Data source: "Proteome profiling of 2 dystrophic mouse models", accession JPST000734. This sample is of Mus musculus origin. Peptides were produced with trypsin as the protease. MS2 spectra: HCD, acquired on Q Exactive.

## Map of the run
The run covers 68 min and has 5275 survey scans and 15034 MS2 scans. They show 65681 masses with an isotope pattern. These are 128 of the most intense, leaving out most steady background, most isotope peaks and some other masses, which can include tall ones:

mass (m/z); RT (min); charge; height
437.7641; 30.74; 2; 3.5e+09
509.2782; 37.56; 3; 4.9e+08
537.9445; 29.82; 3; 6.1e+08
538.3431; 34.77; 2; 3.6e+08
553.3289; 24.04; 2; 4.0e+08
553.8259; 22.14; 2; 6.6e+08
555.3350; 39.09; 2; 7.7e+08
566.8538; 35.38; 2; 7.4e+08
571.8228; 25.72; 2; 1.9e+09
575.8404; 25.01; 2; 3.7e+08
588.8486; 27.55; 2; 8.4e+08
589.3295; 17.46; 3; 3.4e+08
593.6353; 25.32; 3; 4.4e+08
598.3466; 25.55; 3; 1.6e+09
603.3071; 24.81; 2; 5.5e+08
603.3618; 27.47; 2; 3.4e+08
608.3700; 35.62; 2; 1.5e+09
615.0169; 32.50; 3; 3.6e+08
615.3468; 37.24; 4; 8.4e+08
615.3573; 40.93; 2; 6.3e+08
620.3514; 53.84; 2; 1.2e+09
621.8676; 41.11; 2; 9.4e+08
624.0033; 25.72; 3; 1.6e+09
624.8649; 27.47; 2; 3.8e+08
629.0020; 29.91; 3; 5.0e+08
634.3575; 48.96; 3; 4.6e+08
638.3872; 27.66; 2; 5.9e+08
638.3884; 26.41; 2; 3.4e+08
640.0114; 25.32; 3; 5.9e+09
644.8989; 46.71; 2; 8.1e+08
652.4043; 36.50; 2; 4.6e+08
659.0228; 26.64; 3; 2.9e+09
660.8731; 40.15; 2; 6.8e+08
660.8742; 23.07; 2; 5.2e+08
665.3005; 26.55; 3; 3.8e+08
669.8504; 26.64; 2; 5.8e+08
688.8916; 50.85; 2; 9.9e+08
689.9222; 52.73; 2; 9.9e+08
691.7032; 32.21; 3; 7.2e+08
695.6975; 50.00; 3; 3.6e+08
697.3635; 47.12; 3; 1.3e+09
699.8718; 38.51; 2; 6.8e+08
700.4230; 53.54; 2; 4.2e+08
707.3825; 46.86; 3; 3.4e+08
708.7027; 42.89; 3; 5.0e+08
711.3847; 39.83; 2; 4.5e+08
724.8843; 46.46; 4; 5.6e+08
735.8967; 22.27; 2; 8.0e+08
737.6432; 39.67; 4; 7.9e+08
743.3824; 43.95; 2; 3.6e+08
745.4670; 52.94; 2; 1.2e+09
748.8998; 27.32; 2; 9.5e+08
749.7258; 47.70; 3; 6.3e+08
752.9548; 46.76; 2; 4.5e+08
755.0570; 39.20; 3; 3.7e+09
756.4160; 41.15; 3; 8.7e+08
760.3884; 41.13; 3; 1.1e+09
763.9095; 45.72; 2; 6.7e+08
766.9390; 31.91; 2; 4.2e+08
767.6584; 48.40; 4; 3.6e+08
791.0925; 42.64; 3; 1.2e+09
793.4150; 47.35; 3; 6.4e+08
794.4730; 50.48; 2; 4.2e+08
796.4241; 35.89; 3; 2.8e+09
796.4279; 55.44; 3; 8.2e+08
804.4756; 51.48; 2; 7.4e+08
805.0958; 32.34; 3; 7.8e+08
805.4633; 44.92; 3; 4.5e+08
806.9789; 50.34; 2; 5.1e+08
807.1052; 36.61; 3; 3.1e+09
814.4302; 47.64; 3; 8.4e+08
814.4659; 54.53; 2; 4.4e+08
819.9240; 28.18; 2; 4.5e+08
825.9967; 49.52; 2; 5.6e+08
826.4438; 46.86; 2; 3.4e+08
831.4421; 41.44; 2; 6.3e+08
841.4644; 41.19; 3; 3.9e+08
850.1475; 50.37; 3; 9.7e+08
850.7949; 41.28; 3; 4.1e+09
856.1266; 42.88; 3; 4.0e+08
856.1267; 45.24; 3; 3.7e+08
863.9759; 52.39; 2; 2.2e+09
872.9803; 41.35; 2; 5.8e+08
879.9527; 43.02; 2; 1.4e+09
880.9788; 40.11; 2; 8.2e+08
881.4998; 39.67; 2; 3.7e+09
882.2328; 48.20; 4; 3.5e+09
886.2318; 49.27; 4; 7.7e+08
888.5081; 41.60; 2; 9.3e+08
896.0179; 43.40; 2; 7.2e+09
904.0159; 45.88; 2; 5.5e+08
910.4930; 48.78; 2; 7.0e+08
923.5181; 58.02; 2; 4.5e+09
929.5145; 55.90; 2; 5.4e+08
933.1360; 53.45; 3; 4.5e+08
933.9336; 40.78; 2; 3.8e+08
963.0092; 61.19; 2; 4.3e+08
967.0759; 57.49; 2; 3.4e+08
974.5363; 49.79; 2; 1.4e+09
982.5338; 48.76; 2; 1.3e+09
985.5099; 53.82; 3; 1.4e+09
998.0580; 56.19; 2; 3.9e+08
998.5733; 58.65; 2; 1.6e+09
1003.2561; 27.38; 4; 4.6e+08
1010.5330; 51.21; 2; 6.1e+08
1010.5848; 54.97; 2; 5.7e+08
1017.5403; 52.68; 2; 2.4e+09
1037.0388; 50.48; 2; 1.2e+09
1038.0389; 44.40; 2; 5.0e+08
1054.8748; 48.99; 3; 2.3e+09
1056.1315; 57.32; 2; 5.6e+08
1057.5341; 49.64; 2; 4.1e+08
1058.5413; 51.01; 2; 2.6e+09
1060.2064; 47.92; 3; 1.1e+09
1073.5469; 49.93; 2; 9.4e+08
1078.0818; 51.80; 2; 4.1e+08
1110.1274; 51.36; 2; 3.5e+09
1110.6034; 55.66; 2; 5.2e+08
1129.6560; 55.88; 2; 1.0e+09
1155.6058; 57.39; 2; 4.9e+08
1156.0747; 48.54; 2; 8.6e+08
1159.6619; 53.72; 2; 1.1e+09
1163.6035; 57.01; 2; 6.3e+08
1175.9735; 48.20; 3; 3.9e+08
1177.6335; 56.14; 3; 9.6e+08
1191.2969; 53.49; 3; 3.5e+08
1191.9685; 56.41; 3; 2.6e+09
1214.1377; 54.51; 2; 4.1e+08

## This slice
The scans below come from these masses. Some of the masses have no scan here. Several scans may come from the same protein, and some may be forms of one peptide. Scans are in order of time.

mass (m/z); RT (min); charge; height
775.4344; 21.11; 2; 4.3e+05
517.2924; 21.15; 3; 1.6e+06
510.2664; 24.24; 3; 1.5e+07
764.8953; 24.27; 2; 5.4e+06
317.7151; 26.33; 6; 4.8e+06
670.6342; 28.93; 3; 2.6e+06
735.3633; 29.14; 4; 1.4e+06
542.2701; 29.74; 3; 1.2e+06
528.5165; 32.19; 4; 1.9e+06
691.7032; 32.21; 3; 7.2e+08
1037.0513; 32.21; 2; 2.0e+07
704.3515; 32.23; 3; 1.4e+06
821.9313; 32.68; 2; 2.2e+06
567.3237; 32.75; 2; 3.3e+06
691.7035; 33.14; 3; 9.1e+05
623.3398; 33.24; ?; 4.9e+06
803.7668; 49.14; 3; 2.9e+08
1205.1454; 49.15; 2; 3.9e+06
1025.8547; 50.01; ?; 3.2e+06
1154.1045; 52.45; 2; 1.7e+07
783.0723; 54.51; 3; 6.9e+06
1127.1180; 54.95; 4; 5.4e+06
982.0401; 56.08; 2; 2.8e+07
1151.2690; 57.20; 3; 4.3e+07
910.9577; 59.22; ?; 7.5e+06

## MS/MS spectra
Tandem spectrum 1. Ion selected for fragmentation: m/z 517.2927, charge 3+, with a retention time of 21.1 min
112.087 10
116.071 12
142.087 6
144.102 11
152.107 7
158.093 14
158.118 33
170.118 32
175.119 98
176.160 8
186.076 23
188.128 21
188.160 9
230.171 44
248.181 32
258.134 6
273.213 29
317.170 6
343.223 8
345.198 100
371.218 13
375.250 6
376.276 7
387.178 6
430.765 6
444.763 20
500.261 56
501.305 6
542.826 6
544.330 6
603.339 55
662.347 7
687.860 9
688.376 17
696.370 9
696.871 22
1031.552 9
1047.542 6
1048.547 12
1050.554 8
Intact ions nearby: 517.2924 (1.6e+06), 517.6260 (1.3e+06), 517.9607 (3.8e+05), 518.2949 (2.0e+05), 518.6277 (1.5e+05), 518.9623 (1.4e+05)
Matched peaks: y1 at 175.12; y6 at 662.35; y9++ at 603.34; b1 at 345.20; b4++ at 444.76; b5++ at 501.31; b9++ at 688.38; y1-NH3 at 158.09; b6-H2O++ at 542.83; internal GK(+229.16)E at 544.33; immonium R-NH3 at 112.09; tag ion at 230.17
What it could be:
1. (+229.16)-DGK(+229.16)ELTASDR (very likely)
Protein: Titin (Ttn, A2ASS6)

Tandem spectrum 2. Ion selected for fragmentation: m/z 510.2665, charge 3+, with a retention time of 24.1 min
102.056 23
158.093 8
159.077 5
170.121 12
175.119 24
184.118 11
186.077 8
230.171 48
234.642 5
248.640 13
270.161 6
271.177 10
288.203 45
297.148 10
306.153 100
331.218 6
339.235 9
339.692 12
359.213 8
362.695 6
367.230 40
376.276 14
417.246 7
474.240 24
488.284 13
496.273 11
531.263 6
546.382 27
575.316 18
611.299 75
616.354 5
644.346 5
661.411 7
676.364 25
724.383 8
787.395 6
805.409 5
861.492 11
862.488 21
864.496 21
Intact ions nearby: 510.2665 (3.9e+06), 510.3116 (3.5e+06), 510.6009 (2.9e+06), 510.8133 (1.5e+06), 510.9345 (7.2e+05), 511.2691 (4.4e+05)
Matched peaks: y1 at 175.12; y2 at 288.20; y3 at 417.25; y4 at 488.28; y5 at 575.32; y6 at 676.36; y7 at 805.41; b1 at 367.23; b1++ at 184.12; b2 at 496.27; b2++ at 248.64; b3 at 611.30; b3++ at 306.15; b4 at 724.38; b4++ at 362.70; y1-NH3 at 158.09; y2-NH3 at 271.18; y7-H2O at 787.40; b3-H2O++ at 297.15; a1 at 339.24; internal SA at 159.08; immonium E at 102.06; tag ion at 230.17
What it could be:
1. (+229.16)-HEDLETSAELR (near certain)
Protein: Titin (Ttn, A2ASS6)

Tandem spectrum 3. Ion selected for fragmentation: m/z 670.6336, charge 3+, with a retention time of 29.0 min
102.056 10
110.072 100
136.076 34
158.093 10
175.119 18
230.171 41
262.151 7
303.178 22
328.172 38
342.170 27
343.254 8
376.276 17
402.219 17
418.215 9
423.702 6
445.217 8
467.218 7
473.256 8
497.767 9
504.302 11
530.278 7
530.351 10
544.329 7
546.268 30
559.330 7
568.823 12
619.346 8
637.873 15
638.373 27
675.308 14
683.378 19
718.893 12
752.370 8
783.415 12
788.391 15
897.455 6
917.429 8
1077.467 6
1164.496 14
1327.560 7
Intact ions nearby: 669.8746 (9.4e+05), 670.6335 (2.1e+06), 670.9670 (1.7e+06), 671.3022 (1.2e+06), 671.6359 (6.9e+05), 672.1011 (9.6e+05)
Matched peaks: y1 at 175.12; y3 at 303.18; y5 at 546.27; y6 at 675.31; y7 at 788.39; y8 at 917.43; y9 at 1077.47; y10 at 1164.50; y11 at 1327.56; b2 at 402.22; b3 at 473.26; b4 at 530.28; b5++ at 342.17; b6++ at 423.70; b7++ at 467.22; y1-NH3 at 158.09; immonium E at 102.06; immonium H at 110.07; immonium Y at 136.08; tag ion at 230.17
What it could be:
1. (+229.16)-GDAGH(+15.99)YSC(+57.02)EIENEAGR (very likely)
Protein: Titin (Ttn, A2ASS6)

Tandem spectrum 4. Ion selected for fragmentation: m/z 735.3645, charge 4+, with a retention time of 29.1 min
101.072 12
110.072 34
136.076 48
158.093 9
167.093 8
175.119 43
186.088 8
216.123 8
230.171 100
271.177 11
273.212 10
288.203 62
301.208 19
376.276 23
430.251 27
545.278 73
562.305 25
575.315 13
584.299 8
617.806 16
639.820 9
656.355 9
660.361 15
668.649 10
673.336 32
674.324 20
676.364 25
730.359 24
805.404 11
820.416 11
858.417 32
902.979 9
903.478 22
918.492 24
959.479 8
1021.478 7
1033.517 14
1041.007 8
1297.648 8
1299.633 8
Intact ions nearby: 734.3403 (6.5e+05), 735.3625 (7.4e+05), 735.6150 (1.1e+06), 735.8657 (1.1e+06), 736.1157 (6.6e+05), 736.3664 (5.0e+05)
Against scan 2, the neutral mass is about 1409.65 Da heavier. The peaks in common include scan 2's y1, y2, y5, y6 and y7.
Matched peaks: y1 at 175.12; y2 at 288.20; y5 at 575.32; y6 at 676.36; y7 at 805.40; y8 at 918.49; y9 at 1033.52; y14++ at 959.48; y15++ at 1041.01; b1 at 301.21; b2 at 430.25; b3 at 545.28; b4 at 673.34; b5 at 730.36; b6 at 858.42; b7 at 1021.48; b10++ at 820.42; b13+++ at 674.32; y1-NH3 at 158.09; y2-NH3 at 271.18; a1 at 273.21; internal QG at 186.09; immonium Q at 101.07; immonium H at 110.07; immonium Y at 136.08; tag ion at 230.17
What it could be:
1. (+229.16)-AEDQGQYTC(+57.02)K(+229.16)HEDLETSAELR (near certain)
Protein: Titin (Ttn, A2ASS6)

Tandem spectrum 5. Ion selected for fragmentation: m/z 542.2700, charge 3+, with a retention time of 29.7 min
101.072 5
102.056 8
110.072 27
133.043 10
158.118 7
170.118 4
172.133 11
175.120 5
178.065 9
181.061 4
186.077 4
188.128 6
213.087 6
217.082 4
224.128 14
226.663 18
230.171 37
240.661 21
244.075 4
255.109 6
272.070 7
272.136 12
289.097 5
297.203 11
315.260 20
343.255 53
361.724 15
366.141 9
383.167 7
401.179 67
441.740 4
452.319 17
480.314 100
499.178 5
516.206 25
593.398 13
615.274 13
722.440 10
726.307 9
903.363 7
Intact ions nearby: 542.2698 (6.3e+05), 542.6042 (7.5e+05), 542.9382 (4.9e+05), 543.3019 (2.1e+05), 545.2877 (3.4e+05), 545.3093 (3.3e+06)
Matched peaks: y1 at 175.12; y2 at 272.14; y3 at 401.18; y4 at 516.21; y5 at 615.27; y7 at 903.36; b1 at 343.26; b2 at 480.31; b2++ at 240.66; b3 at 593.40; b3++ at 297.20; b4 at 722.44; b4++ at 361.72; b5++ at 441.74; y2-NH3 at 255.11; y3-H2O at 383.17; y4-NH3 at 499.18; y6-NH3 at 726.31; a1 at 315.26; a2 at 452.32; internal C(+57.02)Q at 289.10; immonium Q at 101.07; immonium E at 102.06; immonium H at 110.07; immonium C(cam) at 133.04; tag ion at 230.17
What it could be:
1. (+229.16)-IHLEC(+57.02)QVDED(-18.01)R (very likely)
Protein: Titin (Ttn, A2ASS6)

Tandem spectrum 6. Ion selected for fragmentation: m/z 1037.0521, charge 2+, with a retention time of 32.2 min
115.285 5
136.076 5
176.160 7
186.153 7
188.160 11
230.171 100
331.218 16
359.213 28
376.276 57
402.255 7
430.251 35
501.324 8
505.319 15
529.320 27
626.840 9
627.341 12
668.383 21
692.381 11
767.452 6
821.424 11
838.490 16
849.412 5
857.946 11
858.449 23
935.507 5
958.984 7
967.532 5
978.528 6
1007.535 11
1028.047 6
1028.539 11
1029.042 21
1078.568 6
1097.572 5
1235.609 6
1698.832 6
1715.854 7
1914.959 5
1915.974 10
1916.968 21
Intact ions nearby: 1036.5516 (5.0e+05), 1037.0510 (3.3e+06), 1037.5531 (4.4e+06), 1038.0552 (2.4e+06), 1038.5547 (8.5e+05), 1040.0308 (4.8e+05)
Matched peaks: y1 at 376.28; y2 at 505.32; y3 at 668.38; y4 at 767.45; y5 at 838.49; y6 at 967.53; y8++ at 626.84; y12++ at 857.95; b1 at 359.21; b2 at 430.25; b3 at 529.32; b4 at 692.38; b5 at 821.42; b8 at 1235.61; b12++ at 849.41; y7-H2O at 1078.57; a1 at 331.22; a2 at 402.26; a3 at 501.32; precursor-H2O++ at 1028.05; precursor-NH3++ at 1028.54; immonium Y at 136.08; tag ion at 230.17; y8++ isotope at 627.34; y12++ isotope at 858.45; precursor-NH3++ isotope at 1029.04
What it could be:
1. (+229.16)-EAVYEREEAVYEK(+229.16) (near certain)
Protein: Titin (Ttn, A2ASS6)

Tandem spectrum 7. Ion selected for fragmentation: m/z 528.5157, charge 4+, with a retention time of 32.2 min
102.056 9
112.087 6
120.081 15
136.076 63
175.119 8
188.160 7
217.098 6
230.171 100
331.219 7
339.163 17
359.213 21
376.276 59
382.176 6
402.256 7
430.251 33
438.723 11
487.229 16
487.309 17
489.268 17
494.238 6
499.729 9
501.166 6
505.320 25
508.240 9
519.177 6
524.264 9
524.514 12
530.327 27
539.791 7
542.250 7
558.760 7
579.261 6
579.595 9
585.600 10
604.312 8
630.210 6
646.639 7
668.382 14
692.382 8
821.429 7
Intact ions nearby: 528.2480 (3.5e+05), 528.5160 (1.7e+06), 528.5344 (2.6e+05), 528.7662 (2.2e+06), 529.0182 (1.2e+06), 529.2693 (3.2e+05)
Relative to scan 6, the neutral mass is about 37.94 Da heavier. The peaks in common include that scan's b1, b2, b4, b5, y1, y2 and y3.
Matched peaks: y1 at 376.28; y2 at 505.32; y3 at 668.38; b1 at 359.21; b2 at 430.25; b4 at 692.38; b5 at 821.43; b6++ at 489.27; y2-H2O at 487.31; y6-H2O++ at 494.24; y7-H2O++ at 558.76; a1 at 331.22; a2 at 402.26; precursor-NH3++++ at 524.26; internal E(+37.95)AVY at 501.17; immonium E at 102.06; immonium R-NH3 at 112.09; immonium Y at 136.08; tag ion at 230.17; precursor-NH3++++ isotope at 524.51
What it could be:
1. (+229.16)-EAVYEREEAVYEK(+229.16) with a calcium ion in place of two protons (+37.947 Da) (unlocalised) (very likely)
Protein: Titin (Ttn, A2ASS6)

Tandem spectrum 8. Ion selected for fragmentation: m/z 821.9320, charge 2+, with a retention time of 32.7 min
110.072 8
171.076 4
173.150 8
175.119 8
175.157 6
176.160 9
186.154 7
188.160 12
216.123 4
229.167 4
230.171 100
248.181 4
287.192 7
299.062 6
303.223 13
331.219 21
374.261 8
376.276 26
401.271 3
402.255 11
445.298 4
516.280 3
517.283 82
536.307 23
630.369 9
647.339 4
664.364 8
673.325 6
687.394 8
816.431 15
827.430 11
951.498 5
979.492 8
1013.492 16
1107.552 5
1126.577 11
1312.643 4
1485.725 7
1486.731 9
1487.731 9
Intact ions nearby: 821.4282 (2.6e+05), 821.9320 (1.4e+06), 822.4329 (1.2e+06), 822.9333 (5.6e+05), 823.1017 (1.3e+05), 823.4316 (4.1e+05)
Matched peaks: y1 at 376.28; y2 at 536.31; y3 at 664.36; y4 at 827.43; y6 at 1013.49; y7 at 1126.58; y9 at 1312.64; b1 at 331.22; b2 at 402.26; b3 at 517.28; b4 at 630.37; b5 at 687.39; b6 at 816.43; b7 at 979.49; b8 at 1107.55; y3-NH3 at 647.34; a1 at 303.22; a2 at 374.26; a7 at 951.50; tag ion at 230.17
What it could be:
1. (+229.16)-TADIGEYQC(+57.02)K(+229.16) (near certain)
Protein: Titin (Ttn, A2ASS6)

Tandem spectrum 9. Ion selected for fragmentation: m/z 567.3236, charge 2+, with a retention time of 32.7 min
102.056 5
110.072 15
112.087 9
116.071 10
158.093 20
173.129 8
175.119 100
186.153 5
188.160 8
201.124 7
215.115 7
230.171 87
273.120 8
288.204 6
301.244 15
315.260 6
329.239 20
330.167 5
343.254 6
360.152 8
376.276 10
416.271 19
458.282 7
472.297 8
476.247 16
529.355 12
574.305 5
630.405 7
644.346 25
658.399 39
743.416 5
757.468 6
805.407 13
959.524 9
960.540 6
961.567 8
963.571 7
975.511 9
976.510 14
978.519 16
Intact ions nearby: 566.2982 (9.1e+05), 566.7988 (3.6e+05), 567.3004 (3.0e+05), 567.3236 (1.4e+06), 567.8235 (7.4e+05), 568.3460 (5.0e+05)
Matched peaks: y1 at 175.12; y4 at 476.25; y7 at 805.41; b1 at 329.24; b2 at 416.27; b3 at 529.36; b4 at 658.40; b5 at 757.47; b7 at 959.52; y1-NH3 at 158.09; y2-NH3 at 273.12; y3-NH3 at 360.15; a1 at 301.24; a4 at 630.41; internal SI-CO at 173.13; internal SI at 201.12; internal SIQ(+0.98) at 330.17; immonium R-NH3 at 112.09; tag ion at 230.17
What it could be:
1. (+229.16)-VSIQ(+0.98)VSDR (near certain)
Protein: Titin (Ttn, A2ASS6)

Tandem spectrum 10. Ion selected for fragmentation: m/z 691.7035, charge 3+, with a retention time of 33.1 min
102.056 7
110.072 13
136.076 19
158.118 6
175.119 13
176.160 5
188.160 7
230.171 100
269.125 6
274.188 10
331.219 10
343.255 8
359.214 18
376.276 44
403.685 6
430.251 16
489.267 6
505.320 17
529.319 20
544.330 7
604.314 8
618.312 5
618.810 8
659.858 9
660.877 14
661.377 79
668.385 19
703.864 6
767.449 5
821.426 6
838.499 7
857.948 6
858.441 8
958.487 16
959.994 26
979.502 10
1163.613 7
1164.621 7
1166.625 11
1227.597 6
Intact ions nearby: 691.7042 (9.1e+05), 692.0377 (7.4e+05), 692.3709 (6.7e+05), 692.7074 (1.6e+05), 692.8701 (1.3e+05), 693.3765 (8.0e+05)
Same neutral mass as scan 6, in a different charge state. Recurring here: scan 6's b2, b3, b5, y1, y2, y3, y4 and y12++.
Matched peaks: y1 at 376.28; y2 at 505.32; y3 at 668.39; y4 at 767.45; y12++ at 857.95; b1 at 359.21; b2 at 430.25; b3 at 529.32; b5 at 821.43; b6++ at 489.27; b8++ at 618.31; a1 at 331.22; immonium E at 102.06; immonium Y at 136.08; tag ion at 230.17; b8++ isotope at 618.81
What it could be:
1. (+229.16)-EAVYEREEAVYEK(+229.16) (near certain)
Protein: Titin (Ttn, A2ASS6)

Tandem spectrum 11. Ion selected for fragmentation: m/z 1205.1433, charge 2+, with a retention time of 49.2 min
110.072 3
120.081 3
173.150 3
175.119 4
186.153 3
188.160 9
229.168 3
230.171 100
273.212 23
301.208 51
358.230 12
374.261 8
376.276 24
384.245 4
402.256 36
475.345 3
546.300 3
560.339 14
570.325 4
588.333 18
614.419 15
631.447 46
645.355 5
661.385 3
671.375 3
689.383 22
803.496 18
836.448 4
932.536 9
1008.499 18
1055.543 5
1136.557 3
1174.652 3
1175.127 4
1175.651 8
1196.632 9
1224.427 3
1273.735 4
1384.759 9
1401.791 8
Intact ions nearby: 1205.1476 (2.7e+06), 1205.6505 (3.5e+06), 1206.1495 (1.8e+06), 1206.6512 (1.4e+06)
Matched peaks: y1 at 376.28; y2 at 475.35; y3 at 631.45; y5 at 803.50; y6 at 932.54; y9 at 1273.74; y10 at 1401.79; b1 at 301.21; b2 at 402.26; b3 at 588.33; b4 at 689.38; b5 at 836.45; b7 at 1008.50; b8 at 1136.56; y3-NH3 at 614.42; y10-NH3 at 1384.76; b2-H2O at 384.25; b3-H2O at 570.33; b4-H2O at 671.38; a1 at 273.21; a2 at 374.26; a3 at 560.34; a4 at 661.39; precursor-NH3++ at 1196.63; immonium F at 120.08; tag ion at 230.17
What it could be:
1. (+229.16)-ATWTFGDQVLEEGDRVK(+229.16) (near certain)
Protein: Titin (Ttn, A2ASS6)

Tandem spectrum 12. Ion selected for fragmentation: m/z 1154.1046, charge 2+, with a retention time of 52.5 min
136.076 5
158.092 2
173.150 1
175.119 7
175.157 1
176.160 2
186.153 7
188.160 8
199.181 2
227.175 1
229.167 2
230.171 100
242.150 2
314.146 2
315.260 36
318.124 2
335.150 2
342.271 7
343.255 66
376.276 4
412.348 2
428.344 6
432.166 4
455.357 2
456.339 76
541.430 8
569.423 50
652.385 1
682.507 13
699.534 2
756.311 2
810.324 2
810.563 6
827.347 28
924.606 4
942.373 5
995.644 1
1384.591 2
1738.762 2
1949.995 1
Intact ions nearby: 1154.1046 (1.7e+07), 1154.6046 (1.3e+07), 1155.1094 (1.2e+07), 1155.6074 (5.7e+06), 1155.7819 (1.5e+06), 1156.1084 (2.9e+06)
Matched peaks: y1 at 175.12; y2 at 335.15; y6 at 756.31; y7 at 827.35; y8 at 942.37; b1 at 343.26; b2 at 456.34; b3 at 569.42; b4 at 682.51; b5 at 810.56; b6 at 924.61; b7 at 995.64; y1-NH3 at 158.09; y2-NH3 at 318.12; y3-NH3 at 432.17; y7-NH3 at 810.32; a1 at 315.26; a2 at 428.34; a3 at 541.43; internal LI-CO at 199.18; internal LI at 227.18; internal IQ at 242.15; internal QNA at 314.15; immonium Y at 136.08; tag ion at 230.17
What it could be:
1. (+229.16)-ILIIQNAQLEDAGSYNC(+57.02)R (near certain)
Protein: Titin (Ttn, A2ASS6)

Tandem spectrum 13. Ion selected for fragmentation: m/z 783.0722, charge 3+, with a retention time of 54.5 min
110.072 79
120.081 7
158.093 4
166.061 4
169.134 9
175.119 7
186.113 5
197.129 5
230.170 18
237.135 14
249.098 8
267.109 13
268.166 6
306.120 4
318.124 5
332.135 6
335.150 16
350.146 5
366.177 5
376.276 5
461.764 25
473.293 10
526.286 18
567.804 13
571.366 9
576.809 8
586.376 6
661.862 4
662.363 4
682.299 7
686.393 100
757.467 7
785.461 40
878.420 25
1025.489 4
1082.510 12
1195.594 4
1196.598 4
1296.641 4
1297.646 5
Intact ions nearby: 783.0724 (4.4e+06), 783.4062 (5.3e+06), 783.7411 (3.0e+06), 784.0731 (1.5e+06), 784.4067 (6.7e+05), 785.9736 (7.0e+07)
Matched peaks: y1 at 175.12; y2 at 335.15; y5 at 682.30; y7 at 878.42; y8 at 1025.49; y9 at 1082.51; y10 at 1195.59; y11 at 1296.64; b2 at 571.37; b3 at 686.39; b4 at 785.46; b5++ at 461.76; b6++ at 526.29; b7++ at 576.81; b9++ at 661.86; y1-NH3 at 158.09; y2-NH3 at 318.12; b7-H2O++ at 567.80; a4 at 757.47; internal PV-CO at 169.13; internal PV at 197.13; internal VH at 237.14; internal HE-H2O at 249.10; internal HE at 267.11; internal PVA at 268.17; internal VHE at 366.18; immonium H at 110.07; immonium F at 120.08; tag ion at 230.17; b9++ isotope at 662.36; y10 isotope at 1196.60; y11 isotope at 1297.65
What it could be:
1. (+229.16)-LK(+100.02)DVHETLGFPVAFEC(+57.02)R (very likely)
Protein: Titin (Ttn, A2ASS6)

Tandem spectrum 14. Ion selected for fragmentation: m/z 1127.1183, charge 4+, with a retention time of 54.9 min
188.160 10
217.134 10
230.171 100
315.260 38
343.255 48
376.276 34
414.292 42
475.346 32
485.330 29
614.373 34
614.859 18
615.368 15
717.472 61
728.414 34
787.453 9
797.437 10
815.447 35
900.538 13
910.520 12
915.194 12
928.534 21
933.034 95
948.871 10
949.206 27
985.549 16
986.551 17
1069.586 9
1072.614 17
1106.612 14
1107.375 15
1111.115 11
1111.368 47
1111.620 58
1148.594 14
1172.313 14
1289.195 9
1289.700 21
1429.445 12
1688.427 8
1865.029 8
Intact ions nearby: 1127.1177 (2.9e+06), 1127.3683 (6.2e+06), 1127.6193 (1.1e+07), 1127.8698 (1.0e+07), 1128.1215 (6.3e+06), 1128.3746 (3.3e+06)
Matched peaks: no assignments
What it could be: unknown

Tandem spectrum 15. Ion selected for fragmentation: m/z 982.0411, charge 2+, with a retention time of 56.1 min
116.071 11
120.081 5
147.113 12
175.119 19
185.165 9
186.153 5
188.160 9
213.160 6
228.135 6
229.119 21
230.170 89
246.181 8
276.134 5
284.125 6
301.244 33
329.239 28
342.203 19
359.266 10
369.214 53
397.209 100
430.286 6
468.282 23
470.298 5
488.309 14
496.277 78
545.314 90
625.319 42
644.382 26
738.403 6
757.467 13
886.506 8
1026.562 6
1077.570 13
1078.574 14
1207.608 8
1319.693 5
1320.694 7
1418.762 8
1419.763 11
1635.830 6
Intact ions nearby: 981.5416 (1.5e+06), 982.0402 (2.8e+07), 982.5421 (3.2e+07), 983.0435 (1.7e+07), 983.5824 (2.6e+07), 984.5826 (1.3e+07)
Matched peaks: y1 at 175.12; y9 at 1077.57; y11 at 1319.69; y12 at 1418.76; b1 at 329.24; b2 at 430.29; b3 at 545.31; b4 at 644.38; b5 at 757.47; b6 at 886.51; b8-H2O at 1026.56; a1 at 301.24; internal VIE at 342.20; immonium F at 120.08; tag ion at 230.17; y9 isotope at 1078.57; y11 isotope at 1320.69; y12 isotope at 1419.76
What it could be:
1. (+229.16)-VTDVIEGTE(+14.02)VQFQVR (likely)
Protein: Titin (Ttn, A2ASS6), if the peptide is right

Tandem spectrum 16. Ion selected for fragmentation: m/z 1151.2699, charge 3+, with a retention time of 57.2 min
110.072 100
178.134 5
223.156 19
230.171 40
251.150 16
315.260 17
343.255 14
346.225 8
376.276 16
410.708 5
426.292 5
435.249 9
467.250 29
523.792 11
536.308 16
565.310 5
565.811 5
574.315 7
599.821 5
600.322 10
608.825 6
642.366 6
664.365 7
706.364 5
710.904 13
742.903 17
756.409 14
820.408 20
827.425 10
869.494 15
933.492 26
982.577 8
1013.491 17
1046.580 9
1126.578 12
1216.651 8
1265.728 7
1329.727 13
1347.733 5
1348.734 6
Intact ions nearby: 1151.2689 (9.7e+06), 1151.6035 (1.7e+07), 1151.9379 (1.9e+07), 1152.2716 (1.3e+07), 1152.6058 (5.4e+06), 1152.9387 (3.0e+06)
Against scan 8, this peptide measures about 1808.94 Da heavier. Shared peaks include scan 8's y1, y2, y3, y4, y6 and y7.
Matched peaks: y1 at 376.28; y2 at 536.31; y3 at 664.37; y4 at 827.43; y6 at 1013.49; y7 at 1126.58; b1 at 343.26; b4 at 706.36; b5 at 820.41; b6 at 933.49; b7 at 1046.58; b10 at 1347.73; b11++ at 742.90; b2-CH4SO at 426.29; b4-CH4SO at 642.37; b5-CH4SO at 756.41; b6-CH4SO at 869.49; b7-CH4SO at 982.58; b9-H2O at 1216.65; b10-H2O at 1329.73; a1 at 315.26; internal IH-CO at 223.16; internal IH at 251.15; immonium H at 110.07; tag ion at 230.17; b10 isotope at 1348.73
What it could be:
1. (+229.16)-IM(+15.99)SENLLTSIHILNVDTADIGEYQC(+57.02)K(+229.16) (near certain)
Protein: Titin (Ttn, A2ASS6)

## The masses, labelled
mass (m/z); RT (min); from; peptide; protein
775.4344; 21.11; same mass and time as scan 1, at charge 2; (+229.16)-DGK(+229.16)ELTASDR; Ttn
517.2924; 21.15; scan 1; (+229.16)-DGK(+229.16)ELTASDR; Ttn
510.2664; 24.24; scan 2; (+229.16)-HEDLETSAELR; Ttn
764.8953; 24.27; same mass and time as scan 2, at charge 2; (+229.16)-HEDLETSAELR; Ttn
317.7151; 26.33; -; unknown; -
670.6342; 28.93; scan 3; (+229.16)-GDAGH(+15.99)YSC(+57.02)EIENEAGR; Ttn
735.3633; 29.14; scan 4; (+229.16)-AEDQGQYTC(+57.02)K(+229.16)HEDLETSAELR; Ttn
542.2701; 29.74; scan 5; (+229.16)-IHLEC(+57.02)QVDED(-18.01)R; Ttn
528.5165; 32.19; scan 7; (+229.16)-EAVYEREEAVYEK(+229.16) with a calcium ion in place of two protons (+37.947 Da) (unlocalised); Ttn
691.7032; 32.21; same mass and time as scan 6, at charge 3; (+229.16)-EAVYEREEAVYEK(+229.16); Ttn
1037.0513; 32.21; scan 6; (+229.16)-EAVYEREEAVYEK(+229.16); Ttn
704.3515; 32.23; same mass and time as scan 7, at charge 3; (+229.16)-EAVYEREEAVYEK(+229.16) with a calcium ion in place of two protons (+37.947 Da) (unlocalised); Ttn
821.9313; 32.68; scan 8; (+229.16)-TADIGEYQC(+57.02)K(+229.16); Ttn
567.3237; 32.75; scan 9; (+229.16)-VSIQ(+0.98)VSDR; Ttn
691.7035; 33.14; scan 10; (+229.16)-EAVYEREEAVYEK(+229.16); Ttn
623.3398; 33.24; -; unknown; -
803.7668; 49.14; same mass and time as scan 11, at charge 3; (+229.16)-ATWTFGDQVLEEGDRVK(+229.16); Ttn
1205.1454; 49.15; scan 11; (+229.16)-ATWTFGDQVLEEGDRVK(+229.16); Ttn
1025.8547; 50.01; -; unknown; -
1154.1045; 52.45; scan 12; (+229.16)-ILIIQNAQLEDAGSYNC(+57.02)R; Ttn
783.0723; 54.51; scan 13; (+229.16)-LK(+100.02)DVHETLGFPVAFEC(+57.02)R; Ttn
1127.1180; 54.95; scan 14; unknown; -
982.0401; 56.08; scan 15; (+229.16)-VTDVIEGTE(+14.02)VQFQVR (uncertain); Ttn, if the peptide is right
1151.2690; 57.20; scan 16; (+229.16)-IM(+15.99)SENLLTSIHILNVDTADIGEYQC(+57.02)K(+229.16); Ttn
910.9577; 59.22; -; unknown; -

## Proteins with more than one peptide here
- Scans 1, 2, 3, 4, 5, 6, 7, 8, 9, 10, 11, 12, 13 and 16: 12 peptides of Titin (Ttn, A2ASS6). These scans cover residues 4549-4559, 5037-5046, 6939-6954, 8010-8026, 8335-8360, 8559-8566, 9696-9716, 9941-9953, 14307-14324 and 15215-15231 of its 35213 residues. Scan 15 may belong here too.